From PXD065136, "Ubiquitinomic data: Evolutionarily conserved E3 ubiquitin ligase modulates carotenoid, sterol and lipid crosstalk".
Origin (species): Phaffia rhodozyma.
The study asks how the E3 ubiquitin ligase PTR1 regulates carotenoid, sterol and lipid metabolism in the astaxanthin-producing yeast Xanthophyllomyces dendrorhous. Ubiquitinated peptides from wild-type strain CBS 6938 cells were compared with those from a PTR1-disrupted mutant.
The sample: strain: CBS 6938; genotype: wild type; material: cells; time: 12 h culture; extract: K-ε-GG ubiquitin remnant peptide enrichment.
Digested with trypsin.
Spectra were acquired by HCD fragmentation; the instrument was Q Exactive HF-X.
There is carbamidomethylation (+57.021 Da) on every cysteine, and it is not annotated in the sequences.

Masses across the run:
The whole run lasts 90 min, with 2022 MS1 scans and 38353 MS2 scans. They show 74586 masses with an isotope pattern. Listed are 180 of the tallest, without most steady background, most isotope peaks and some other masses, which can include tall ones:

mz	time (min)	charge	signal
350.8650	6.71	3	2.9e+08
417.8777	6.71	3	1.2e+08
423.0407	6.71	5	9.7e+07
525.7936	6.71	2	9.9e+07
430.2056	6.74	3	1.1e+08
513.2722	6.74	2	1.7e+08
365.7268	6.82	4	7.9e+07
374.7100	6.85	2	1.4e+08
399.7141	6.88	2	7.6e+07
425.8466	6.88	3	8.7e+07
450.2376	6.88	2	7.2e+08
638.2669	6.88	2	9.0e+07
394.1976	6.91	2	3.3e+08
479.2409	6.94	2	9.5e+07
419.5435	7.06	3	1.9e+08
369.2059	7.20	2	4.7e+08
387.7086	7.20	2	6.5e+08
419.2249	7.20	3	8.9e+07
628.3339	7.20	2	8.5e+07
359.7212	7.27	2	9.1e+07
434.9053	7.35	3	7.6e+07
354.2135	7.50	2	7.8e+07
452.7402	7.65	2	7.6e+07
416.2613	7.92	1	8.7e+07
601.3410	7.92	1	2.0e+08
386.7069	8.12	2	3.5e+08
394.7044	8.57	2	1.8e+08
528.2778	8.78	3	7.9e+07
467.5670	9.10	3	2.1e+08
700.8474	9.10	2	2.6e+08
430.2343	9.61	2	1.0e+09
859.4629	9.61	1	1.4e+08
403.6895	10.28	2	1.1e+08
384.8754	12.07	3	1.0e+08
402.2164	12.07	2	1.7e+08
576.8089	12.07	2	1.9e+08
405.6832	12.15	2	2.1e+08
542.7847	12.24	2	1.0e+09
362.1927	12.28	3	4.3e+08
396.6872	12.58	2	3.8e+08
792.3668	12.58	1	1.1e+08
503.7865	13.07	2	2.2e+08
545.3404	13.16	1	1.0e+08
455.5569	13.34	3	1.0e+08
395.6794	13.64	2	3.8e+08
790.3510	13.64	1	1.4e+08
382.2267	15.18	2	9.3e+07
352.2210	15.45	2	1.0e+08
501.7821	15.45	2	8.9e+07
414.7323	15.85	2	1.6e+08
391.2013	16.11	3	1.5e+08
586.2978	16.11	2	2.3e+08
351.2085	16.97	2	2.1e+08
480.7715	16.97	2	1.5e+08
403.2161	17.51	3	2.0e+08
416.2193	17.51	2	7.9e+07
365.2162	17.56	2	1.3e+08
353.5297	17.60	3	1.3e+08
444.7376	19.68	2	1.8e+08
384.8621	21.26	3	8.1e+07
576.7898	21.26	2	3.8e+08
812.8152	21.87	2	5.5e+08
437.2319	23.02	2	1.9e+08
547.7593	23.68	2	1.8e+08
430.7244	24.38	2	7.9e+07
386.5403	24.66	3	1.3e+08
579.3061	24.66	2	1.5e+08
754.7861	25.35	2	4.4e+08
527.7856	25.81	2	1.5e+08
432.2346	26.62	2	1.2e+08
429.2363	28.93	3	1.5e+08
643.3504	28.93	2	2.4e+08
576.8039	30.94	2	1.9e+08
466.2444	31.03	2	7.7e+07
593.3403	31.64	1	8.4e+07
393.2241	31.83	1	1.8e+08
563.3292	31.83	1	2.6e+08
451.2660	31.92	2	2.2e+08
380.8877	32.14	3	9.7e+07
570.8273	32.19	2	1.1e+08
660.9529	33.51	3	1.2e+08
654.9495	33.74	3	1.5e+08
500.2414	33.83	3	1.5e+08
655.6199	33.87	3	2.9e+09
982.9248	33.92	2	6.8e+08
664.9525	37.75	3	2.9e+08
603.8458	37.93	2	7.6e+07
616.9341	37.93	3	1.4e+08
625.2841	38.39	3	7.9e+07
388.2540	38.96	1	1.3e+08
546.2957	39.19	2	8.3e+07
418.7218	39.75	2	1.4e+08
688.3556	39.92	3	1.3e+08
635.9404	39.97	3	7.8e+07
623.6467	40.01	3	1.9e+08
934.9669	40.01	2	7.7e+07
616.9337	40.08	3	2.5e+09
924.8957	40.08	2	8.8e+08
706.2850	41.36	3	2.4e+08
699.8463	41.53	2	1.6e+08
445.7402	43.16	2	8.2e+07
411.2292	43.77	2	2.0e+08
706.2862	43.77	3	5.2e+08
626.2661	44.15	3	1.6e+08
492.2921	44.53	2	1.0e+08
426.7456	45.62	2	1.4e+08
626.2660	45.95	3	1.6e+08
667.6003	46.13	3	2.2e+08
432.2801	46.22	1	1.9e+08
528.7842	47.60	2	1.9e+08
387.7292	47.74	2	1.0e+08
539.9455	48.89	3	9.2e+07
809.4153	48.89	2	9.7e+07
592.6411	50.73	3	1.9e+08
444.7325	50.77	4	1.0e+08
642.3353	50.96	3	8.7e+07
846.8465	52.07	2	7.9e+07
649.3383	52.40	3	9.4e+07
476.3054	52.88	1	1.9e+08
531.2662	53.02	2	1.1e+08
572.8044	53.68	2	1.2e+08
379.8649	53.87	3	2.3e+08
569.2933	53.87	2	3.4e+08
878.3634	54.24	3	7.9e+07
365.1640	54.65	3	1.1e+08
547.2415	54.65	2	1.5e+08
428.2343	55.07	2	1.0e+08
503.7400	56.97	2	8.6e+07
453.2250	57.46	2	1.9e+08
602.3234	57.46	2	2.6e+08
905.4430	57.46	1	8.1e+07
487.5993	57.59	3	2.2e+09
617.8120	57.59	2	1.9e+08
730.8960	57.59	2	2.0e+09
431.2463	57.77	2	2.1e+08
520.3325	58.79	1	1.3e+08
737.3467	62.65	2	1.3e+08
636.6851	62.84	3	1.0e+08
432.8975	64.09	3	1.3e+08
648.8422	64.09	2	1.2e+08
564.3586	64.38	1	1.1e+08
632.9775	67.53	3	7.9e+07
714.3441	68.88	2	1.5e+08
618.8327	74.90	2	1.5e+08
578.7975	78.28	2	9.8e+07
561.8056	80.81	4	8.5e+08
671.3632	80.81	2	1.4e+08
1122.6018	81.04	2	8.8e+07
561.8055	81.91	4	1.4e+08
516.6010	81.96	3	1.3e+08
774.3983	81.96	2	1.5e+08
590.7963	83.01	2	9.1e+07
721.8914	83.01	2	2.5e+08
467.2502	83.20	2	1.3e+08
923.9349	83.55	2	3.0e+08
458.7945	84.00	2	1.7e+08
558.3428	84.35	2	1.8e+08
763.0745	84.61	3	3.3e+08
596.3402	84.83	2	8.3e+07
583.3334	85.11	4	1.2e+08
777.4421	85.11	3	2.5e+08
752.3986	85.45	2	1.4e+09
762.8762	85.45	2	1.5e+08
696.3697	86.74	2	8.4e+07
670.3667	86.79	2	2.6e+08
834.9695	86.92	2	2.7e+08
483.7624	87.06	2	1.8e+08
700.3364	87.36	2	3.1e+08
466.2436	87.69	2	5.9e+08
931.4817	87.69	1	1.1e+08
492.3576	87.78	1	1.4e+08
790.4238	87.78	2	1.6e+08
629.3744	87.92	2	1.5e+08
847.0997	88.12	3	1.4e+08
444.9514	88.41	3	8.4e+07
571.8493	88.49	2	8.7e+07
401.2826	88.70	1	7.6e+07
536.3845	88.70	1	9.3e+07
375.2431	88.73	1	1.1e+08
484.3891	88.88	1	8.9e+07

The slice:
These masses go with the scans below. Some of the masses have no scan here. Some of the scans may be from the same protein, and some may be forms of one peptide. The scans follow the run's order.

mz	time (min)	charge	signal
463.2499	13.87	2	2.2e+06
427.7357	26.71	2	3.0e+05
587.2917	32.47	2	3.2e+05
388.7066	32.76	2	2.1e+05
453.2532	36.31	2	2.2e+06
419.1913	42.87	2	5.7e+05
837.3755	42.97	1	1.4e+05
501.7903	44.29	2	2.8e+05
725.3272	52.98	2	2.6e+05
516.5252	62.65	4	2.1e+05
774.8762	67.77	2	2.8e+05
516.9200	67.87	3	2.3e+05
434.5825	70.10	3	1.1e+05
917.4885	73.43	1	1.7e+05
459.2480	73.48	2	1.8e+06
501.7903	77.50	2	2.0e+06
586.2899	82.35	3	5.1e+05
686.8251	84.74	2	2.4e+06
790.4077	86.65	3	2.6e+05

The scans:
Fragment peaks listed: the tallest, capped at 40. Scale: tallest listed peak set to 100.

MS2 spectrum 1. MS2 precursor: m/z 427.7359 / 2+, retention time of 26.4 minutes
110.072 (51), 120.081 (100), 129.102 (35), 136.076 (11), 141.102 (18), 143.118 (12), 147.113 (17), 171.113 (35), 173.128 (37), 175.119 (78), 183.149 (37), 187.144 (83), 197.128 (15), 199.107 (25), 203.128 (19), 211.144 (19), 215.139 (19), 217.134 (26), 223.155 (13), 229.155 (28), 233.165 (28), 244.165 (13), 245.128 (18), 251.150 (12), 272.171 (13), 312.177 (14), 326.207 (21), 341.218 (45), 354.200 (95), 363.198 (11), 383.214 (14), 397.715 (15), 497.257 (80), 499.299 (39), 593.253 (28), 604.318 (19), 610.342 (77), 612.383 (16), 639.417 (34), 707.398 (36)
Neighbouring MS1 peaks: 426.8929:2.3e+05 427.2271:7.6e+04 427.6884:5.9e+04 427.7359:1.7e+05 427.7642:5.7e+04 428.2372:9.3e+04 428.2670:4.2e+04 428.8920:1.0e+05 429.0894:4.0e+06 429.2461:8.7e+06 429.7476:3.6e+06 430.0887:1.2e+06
ID: FPLNAHR
Est. probability: 99%
From: 26S proteasome regulatory complex, subunit RPN3/PSMD3 (A0A0F7SJM0, Phaffia rhodozyma)
Ions assigned: 175.119 y1, 312.177 y2, 383.214 y3, 497.257 y4, 610.342 y5, 707.398 y6, 354.200 y6++, 245.128 b2, 217.134 a2, 183.149 internal-PL-CO, 211.144 internal-PL, 110.072 imm. H, 120.081 imm. F

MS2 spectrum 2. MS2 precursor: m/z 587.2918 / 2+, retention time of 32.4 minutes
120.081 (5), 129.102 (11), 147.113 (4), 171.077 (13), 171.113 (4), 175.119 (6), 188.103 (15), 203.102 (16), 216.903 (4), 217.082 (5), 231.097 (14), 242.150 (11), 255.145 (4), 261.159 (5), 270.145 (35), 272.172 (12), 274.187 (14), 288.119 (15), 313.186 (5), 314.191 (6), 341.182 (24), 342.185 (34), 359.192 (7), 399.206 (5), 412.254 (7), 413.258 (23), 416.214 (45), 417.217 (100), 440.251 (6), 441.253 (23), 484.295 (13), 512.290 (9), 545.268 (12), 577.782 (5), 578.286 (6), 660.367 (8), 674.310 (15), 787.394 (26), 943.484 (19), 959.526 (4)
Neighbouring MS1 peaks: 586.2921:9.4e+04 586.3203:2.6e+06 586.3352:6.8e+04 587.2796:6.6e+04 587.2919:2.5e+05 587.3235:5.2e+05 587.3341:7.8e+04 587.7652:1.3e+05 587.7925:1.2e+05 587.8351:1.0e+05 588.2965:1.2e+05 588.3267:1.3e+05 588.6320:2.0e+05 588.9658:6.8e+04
ID: TEGVLESGEPR
Est. probability: 99%
From: 26S proteasome regulatory complex, subunit RPN3/PSMD3 (A0A0F7SJM0, Phaffia rhodozyma)
Ions assigned: 175.119 y1, 272.172 y2, 545.268 y5, 674.310 y6, 787.394 y7, 943.484 y9, 231.097 b2, 288.119 b3, 255.145 y2-NH3, 203.102 a2, 578.286 precursor-H2O++

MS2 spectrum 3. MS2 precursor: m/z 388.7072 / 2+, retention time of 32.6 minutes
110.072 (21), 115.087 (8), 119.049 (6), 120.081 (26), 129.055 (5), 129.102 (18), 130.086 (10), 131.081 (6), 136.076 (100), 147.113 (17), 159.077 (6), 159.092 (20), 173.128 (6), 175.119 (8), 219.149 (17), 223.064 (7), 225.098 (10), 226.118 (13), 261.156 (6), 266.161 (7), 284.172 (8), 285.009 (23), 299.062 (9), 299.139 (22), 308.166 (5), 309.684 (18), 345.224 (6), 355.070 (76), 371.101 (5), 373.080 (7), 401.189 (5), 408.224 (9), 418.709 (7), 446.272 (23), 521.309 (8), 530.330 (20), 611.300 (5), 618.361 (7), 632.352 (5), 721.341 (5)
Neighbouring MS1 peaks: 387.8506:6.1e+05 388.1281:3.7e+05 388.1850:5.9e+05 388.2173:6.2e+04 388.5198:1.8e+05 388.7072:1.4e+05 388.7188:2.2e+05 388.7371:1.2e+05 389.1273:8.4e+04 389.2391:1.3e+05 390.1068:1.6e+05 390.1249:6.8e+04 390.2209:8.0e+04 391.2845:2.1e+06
ID: SGWTAVR
Est. probability: 90%
From: Uncharacterized conserved protein (A0A0F7SSW5, Phaffia rhodozyma)
Ions assigned: 175.119 y1, 345.224 y3, 446.272 y4, 632.352 y5, 308.166 y5-NH3++, 159.092 imm. W

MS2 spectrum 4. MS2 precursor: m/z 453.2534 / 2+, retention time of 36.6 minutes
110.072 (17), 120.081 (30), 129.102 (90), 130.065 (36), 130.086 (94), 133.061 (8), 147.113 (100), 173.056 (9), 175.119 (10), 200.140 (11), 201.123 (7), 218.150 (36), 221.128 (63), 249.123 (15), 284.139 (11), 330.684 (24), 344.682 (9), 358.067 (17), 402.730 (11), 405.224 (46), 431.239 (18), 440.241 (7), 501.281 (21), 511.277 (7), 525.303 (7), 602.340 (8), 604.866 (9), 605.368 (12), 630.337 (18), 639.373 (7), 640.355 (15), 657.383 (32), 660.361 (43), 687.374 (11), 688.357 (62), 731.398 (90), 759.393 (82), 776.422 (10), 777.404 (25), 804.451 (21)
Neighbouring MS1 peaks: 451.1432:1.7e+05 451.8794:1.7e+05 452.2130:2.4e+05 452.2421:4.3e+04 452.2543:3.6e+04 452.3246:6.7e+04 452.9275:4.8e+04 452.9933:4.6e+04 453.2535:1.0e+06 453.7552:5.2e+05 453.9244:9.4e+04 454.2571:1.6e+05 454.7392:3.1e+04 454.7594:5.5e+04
ID: TFRPWAK
Est. probability: 99%
From: Galactose-binding domain-like (A0A0F7ST82, Phaffia rhodozyma)
Ions assigned: 147.113 y1, 218.150 y2, 501.281 y4, 657.383 y5, 804.451 y6, 402.730 y6++, 249.123 b2, 405.224 b3, 688.357 b5, 344.682 b5++, 759.393 b6, 129.102 y1-H2O, 130.086 y1-NH3, 200.140 y2-H2O, 201.123 y2-NH3, 640.355 y5-NH3, 221.128 a2, 660.361 a5, 731.398 a6, 284.139 internal-PW, 440.241 internal-RPW, 511.277 internal-RPWA, 120.081 imm. F

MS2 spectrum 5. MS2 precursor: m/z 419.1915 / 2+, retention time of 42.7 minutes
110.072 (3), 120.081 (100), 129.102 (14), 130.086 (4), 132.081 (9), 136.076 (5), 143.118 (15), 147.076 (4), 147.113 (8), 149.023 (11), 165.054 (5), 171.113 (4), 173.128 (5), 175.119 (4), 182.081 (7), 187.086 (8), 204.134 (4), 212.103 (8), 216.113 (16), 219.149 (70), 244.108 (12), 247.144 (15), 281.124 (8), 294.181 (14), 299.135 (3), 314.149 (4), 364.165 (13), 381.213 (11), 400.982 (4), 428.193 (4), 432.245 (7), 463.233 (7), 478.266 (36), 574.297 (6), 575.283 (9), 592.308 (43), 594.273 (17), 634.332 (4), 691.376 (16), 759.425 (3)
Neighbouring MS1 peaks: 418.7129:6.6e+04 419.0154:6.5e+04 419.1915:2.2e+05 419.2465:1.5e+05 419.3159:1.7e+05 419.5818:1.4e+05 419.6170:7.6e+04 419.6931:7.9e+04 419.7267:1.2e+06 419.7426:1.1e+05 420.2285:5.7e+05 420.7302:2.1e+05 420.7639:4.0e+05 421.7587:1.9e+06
ID: GWMVCGK
Est. probability: 90%
From: 26S proteasome regulatory complex, subunit RPN3/PSMD3 (A0A0F7SJM0, Phaffia rhodozyma)
Ions assigned: 147.113 y1, 204.134 y2, 364.165 y3, 463.233 y4, 594.273 y5, 244.108 b2, 129.102 y1-H2O, 130.086 y1-NH3, 216.113 a2

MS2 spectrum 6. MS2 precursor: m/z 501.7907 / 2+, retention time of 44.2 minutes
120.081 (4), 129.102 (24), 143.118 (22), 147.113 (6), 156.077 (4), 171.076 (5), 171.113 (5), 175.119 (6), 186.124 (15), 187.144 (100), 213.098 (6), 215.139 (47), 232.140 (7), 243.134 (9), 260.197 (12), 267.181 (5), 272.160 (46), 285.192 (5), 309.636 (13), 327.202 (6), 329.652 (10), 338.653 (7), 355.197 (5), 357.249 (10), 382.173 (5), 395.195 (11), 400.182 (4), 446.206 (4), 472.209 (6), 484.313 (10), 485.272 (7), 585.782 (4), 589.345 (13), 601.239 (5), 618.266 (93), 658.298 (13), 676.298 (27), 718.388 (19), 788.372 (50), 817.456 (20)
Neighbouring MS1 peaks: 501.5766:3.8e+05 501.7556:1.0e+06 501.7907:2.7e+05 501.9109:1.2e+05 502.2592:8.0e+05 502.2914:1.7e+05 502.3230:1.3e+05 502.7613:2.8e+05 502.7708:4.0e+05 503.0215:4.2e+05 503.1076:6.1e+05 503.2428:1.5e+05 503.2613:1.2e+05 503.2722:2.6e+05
ID: GKVEGLFPR
Est. probability: 90%
From: Uncharacterized protein (A0A0F7SGD1, Phaffia rhodozyma)
Ions assigned: 175.119 y1, 589.345 y5, 718.388 y6, 817.456 y7, 186.124 b2, 285.192 b3, 267.181 b3-H2O, 120.081 imm. F

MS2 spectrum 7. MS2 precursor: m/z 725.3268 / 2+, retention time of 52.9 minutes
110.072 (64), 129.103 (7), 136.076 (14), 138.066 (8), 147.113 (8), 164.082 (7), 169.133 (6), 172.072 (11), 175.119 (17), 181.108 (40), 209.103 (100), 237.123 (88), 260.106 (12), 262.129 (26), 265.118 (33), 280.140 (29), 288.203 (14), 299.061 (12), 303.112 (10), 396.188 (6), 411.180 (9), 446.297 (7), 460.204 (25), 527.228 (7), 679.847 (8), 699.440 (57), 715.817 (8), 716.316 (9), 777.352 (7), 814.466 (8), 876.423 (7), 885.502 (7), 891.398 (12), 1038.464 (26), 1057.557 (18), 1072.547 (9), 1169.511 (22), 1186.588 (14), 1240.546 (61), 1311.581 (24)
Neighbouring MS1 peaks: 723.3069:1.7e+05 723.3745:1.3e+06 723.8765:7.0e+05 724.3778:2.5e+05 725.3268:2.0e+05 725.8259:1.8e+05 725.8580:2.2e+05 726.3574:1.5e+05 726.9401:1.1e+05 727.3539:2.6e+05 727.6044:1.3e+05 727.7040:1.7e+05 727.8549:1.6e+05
ID: HAAMFNACEELR with an M+1 precursor
Est. probability: 99%
From: Uncharacterized protein (A0A0F7SGD1, Phaffia rhodozyma)
Ions assigned: 175.119 y1, 288.203 y2, 777.352 y6, 891.398 y7, 1038.464 y8, 1169.511 y9, 1240.546 y10, 1311.581 y11, 209.103 b2, 280.140 b3, 411.180 b4, 262.129 b3-H2O, 181.108 a2, 715.817 precursor-H2O++, 716.316 precursor-NH3++, 110.072 imm. H

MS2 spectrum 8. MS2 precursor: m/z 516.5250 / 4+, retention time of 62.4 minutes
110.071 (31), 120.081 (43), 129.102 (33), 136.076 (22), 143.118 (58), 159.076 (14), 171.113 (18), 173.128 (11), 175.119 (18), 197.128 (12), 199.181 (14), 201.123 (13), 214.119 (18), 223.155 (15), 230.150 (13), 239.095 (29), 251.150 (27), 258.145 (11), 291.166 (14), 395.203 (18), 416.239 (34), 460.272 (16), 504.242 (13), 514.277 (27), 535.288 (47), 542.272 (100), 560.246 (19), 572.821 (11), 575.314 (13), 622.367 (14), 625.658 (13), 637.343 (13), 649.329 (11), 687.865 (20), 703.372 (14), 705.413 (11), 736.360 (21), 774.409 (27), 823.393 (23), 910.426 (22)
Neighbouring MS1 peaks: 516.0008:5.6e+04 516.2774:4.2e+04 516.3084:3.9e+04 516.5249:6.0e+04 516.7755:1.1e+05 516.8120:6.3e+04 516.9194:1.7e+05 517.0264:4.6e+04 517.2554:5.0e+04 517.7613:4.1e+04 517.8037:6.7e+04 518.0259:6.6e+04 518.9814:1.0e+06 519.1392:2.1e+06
ID: AVQLNYTEAHAHLQQAIR
Est. probability: 90%
From: 26S proteasome regulatory complex, subunit RPN3/PSMD3 (A0A0F7SJM0, Phaffia rhodozyma)
Ions assigned: 175.119 y1, 572.821 y10++, 637.343 y11++, 687.865 y12++, 171.113 b2, 143.118 a2, 110.071 imm. H, 136.076 imm. Y

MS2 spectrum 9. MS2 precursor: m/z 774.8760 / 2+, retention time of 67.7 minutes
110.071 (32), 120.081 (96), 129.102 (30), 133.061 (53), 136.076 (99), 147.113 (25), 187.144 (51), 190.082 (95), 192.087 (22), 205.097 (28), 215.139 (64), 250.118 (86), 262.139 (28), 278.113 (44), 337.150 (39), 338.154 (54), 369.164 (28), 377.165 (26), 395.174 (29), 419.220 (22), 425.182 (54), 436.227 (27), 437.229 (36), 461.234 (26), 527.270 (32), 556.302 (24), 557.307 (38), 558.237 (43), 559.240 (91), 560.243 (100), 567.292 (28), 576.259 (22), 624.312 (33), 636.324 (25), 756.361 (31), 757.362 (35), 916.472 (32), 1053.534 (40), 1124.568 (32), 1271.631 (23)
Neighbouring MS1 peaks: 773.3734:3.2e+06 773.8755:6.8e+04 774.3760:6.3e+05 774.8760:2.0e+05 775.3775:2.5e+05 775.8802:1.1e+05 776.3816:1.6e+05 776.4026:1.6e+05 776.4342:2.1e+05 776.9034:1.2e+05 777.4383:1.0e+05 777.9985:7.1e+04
ID: NYFAHNLLDQADK
Est. probability: 99%
From: 26S proteasome regulatory complex, subunit RPN3/PSMD3 (A0A0F7SJM0, Phaffia rhodozyma)
Ions assigned: 147.113 y1, 262.139 y2, 461.234 y4, 576.259 y5, 916.472 y8, 1053.534 y9, 527.270 y9++, 1124.568 y10, 1271.631 y11, 636.324 y11++, 278.113 b2, 425.182 b3, 129.102 y1-H2O, 559.240 y5-NH3, 250.118 a2, 436.227 internal-AHNL, 110.071 imm. H, 120.081 imm. F, 136.076 imm. Y

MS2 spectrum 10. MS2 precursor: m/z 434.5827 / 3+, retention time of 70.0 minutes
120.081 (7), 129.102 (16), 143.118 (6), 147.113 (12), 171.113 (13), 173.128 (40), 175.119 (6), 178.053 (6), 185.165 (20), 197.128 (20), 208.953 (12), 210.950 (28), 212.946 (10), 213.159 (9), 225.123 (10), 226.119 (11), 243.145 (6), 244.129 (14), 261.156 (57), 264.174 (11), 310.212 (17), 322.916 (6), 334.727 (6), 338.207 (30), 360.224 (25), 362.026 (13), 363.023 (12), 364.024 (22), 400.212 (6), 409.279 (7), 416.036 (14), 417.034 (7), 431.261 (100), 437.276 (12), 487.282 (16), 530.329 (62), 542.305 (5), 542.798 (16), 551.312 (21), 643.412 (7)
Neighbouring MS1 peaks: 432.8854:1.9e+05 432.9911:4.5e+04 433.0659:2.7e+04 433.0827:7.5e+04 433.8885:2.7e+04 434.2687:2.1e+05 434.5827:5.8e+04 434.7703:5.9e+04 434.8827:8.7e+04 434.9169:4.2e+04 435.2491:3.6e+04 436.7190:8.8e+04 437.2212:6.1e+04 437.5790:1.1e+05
ID: SLQAFLDRPVR
Est. probability: 99%
From: Alpha-mannosyltransferase (A0A0F7SRE0, Phaffia rhodozyma)
Ions assigned: 175.119 y1, 264.174 y4++, 487.282 y8++, 551.312 y9++, 542.305 y9-H2O++, 542.798 y9-NH3++, 173.128 a2, 120.081 imm. F

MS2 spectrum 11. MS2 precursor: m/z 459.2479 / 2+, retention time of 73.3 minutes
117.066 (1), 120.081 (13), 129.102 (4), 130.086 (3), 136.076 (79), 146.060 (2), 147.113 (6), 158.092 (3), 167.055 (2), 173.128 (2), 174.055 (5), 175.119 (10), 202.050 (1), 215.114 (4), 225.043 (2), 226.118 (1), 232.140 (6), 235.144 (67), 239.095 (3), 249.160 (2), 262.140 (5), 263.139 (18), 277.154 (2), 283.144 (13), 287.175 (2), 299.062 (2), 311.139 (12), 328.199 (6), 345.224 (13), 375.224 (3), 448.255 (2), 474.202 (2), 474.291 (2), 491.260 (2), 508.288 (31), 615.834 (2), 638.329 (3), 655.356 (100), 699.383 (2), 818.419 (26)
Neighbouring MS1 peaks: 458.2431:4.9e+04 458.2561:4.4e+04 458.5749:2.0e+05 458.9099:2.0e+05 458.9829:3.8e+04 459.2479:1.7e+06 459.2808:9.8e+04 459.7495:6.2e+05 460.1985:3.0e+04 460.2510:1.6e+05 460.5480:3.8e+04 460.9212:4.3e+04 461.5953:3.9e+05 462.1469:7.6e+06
ID: VYFYLGR
Est. probability: 99%
From: 26S proteasome regulatory complex, subunit RPN3/PSMD3 (A0A0F7SJM0, Phaffia rhodozyma)
Ions assigned: 175.119 y1, 232.140 y2, 345.224 y3, 508.288 y4, 655.356 y5, 818.419 y6, 263.139 b2, 158.092 y1-NH3, 215.114 y2-NH3, 328.199 y3-NH3, 491.260 y4-NH3, 638.329 y5-NH3, 235.144 a2, 249.160 internal-YL-CO, 277.154 internal-YL, 283.144 internal-YF-CO, 311.139 internal-YF, 474.202 internal-YFY, 120.081 imm. F, 136.076 imm. Y

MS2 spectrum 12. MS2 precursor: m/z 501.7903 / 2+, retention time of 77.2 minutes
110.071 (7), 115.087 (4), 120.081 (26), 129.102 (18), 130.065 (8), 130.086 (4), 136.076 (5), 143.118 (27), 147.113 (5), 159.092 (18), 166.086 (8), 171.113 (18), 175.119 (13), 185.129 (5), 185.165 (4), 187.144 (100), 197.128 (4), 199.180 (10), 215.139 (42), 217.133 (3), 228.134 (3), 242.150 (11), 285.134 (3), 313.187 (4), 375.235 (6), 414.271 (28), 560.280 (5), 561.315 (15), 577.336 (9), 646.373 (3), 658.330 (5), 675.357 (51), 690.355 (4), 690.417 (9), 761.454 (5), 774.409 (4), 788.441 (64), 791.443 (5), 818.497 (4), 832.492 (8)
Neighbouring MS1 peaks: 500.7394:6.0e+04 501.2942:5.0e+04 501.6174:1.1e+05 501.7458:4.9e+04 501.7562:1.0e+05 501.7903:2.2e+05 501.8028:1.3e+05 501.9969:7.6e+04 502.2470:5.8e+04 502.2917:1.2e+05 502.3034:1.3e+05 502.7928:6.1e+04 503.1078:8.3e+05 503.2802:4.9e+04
ID: TLINWTVR
Est. probability: 99%
From: Polynucleotide 5'-hydroxyl-kinase GRC3 (CLP1, A0A0F7SQ85, Phaffia rhodozyma)
Ions assigned: 175.119 y1, 375.235 y3, 561.315 y4, 675.357 y5, 788.441 y6, 215.139 b2, 658.330 y5-NH3, 197.128 b2-H2O, 187.144 a2, 228.134 internal-IN, 159.092 imm. W

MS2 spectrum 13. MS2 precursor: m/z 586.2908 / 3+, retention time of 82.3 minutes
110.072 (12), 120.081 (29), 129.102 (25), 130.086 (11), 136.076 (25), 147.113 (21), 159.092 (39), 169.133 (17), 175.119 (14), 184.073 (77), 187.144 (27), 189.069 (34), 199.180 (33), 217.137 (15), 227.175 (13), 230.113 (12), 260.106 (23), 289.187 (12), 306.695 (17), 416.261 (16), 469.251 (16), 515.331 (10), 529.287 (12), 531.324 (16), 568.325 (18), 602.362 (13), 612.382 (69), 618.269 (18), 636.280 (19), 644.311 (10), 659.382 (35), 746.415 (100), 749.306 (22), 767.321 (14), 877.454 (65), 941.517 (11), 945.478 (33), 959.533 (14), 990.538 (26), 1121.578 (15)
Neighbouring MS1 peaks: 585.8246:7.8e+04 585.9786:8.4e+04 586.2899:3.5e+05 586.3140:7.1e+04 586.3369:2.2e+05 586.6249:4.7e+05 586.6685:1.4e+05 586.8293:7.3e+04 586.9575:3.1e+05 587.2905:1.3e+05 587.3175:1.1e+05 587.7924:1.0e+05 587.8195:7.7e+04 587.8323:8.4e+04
ID: MGATFGAMLMSGAK[GG]AAK
Est. probability: 99%
From: Thiamine thiazole synthase (A0A0F7SY35, Phaffia rhodozyma)
Ions assigned: 147.113 y1, 289.187 y3, 531.324 y4, 602.362 y5, 659.382 y6, 746.415 y7, 877.454 y8, 990.538 y9, 1121.578 y10, 189.069 b2, 260.106 b3, 636.280 b7, 767.321 b8, 129.102 y1-H2O, 130.086 y1-NH3, 618.269 b7-H2O, 749.306 b8-H2O, 230.113 internal-GAT, 120.081 imm. F

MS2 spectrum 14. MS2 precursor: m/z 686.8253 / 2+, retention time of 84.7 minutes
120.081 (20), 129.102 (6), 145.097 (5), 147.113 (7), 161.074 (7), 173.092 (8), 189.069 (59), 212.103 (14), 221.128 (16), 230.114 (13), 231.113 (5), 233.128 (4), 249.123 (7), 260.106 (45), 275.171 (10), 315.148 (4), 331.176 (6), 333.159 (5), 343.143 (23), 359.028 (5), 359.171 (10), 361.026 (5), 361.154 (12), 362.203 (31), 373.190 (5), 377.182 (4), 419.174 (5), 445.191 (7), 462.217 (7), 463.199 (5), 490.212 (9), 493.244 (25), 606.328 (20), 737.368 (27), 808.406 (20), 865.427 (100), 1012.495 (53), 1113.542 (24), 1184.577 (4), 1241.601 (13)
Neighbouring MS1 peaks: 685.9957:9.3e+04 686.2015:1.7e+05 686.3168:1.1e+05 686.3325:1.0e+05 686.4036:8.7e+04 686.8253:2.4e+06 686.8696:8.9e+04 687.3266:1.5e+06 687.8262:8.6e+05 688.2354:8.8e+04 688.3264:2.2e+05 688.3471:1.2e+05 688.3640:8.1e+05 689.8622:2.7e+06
Relative to scan 13, this peptide measures about 384.21 Da lighter. Recurring here: scan 13's b2, b3 and y1. Shifted by that mass: scan 13's y6 to 275.171 (y3 here), y7 to 362.203 (y4 here), y8 to 493.244 (y5 here), y9 to 606.328 (y6 here), y10 to 737.368 (y7 here).
ID: MGATFGAMLMSGAK
Est. probability: 99%
From: Thiamine thiazole synthase (A0A0F7SY35, Phaffia rhodozyma)
Ions assigned: 147.113 y1, 275.171 y3, 362.203 y4, 493.244 y5, 606.328 y6, 737.368 y7, 808.406 y8, 865.427 y9, 1012.495 y10, 1113.542 y11, 1184.577 y12, 1241.601 y13, 189.069 b2, 260.106 b3, 361.154 b4, 129.102 y1-H2O, 343.143 b4-H2O, 490.212 b5-H2O, 161.074 a2, 333.159 a4, 145.097 internal-AT-CO, 173.092 internal-AT, 212.103 internal-GAT-H2O, 221.128 internal-TF-CO, 230.114 internal-GAT, 231.113 internal-TF-H2O, 249.123 internal-TF, 373.190 internal-GAML, 377.182 internal-GATF, 120.081 imm. F

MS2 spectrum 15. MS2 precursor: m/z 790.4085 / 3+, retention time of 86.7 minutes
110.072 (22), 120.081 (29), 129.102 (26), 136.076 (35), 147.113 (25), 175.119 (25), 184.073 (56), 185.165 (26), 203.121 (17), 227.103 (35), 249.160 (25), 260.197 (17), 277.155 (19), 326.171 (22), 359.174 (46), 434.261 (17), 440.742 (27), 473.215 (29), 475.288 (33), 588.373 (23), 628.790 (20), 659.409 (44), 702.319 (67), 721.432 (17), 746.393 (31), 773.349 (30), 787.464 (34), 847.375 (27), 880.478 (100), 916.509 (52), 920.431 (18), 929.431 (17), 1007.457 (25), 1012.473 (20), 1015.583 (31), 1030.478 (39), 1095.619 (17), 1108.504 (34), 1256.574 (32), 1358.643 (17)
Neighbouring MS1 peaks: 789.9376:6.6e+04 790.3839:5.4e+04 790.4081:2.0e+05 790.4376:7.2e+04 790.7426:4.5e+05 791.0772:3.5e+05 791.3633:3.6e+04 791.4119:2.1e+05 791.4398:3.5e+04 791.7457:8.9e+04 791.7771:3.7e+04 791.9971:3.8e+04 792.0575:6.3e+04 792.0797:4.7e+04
ID: THYAPYNLSDLTIPSYVSLSK
Est. probability: 90%
From: Endopolyphosphatase (A0A0F7STR1, Phaffia rhodozyma)
Ions assigned: 147.113 y1, 434.261 y4, 880.478 y8, 440.742 y8++, 473.215 b4, 847.375 b7, 129.102 y1-H2O, 1358.643 b12-H2O, 110.072 imm. H, 136.076 imm. Y

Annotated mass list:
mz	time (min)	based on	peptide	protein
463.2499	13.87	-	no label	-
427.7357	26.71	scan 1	FPLNAHR	26S proteasome regulatory complex, subunit RPN3/PSMD3 (A0A0F7SJM0)
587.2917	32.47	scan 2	TEGVLESGEPR	26S proteasome regulatory complex, subunit RPN3/PSMD3 (A0A0F7SJM0)
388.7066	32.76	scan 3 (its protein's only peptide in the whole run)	SGWTAVR	Uncharacterized conserved protein (A0A0F7SSW5) (rests on one peptide)
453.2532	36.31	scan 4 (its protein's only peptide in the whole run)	TFRPWAK	Galactose-binding domain-like (A0A0F7ST82) (rests on one peptide)
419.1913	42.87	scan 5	GWMVCGK	26S proteasome regulatory complex, subunit RPN3/PSMD3 (A0A0F7SJM0)
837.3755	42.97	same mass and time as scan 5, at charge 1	GWMVCGK	26S proteasome regulatory complex, subunit RPN3/PSMD3 (A0A0F7SJM0)
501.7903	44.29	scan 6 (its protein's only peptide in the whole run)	GKVEGLFPR	Uncharacterized protein (A0A0F7SGD1) (rests on one peptide)
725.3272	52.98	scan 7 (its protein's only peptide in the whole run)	HAAMFNACEELR with an M+1 precursor	Uncharacterized protein (A0A0F7SGD1) (rests on one peptide)
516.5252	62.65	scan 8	AVQLNYTEAHAHLQQAIR	26S proteasome regulatory complex, subunit RPN3/PSMD3 (A0A0F7SJM0)
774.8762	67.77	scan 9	NYFAHNLLDQADK	26S proteasome regulatory complex, subunit RPN3/PSMD3 (A0A0F7SJM0)
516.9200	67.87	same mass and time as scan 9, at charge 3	NYFAHNLLDQADK	26S proteasome regulatory complex, subunit RPN3/PSMD3 (A0A0F7SJM0)
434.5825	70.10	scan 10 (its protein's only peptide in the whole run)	SLQAFLDRPVR	Alpha-mannosyltransferase (A0A0F7SRE0) (rests on one peptide)
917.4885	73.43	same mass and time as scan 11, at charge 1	VYFYLGR	26S proteasome regulatory complex, subunit RPN3/PSMD3 (A0A0F7SJM0)
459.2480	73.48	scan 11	VYFYLGR	26S proteasome regulatory complex, subunit RPN3/PSMD3 (A0A0F7SJM0)
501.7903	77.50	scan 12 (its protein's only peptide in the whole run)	TLINWTVR	CLP1 (rests on one peptide)
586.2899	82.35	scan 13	MGATFGAMLMSGAK[GG]AAK	Thiamine thiazole synthase (A0A0F7SY35)
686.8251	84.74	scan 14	MGATFGAMLMSGAK	Thiamine thiazole synthase (A0A0F7SY35)
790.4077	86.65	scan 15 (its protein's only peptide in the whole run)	THYAPYNLSDLTIPSYVSLSK	Endopolyphosphatase (A0A0F7STR1) (rests on one peptide)

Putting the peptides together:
- Scans 1, 2, 5, 8, 9 and 11: 6 peptides of 26S proteasome regulatory complex, subunit RPN3/PSMD3 (A0A0F7SJM0, Phaffia rhodozyma). These scans cover residues 202-208, 249-261, 289-306, 451-468 and 491-497 of its 531 residues.
- Scans 6 and 7: 2 peptides of Uncharacterized protein (A0A0F7SGD1, Phaffia rhodozyma). These scans cover residues 124-135 and 175-183 of its 219 residues.
- Scans 13 and 14: 2 peptides of Thiamine thiazole synthase (A0A0F7SY35, Phaffia rhodozyma). These scans cover residues 314-330 of its 359 residues.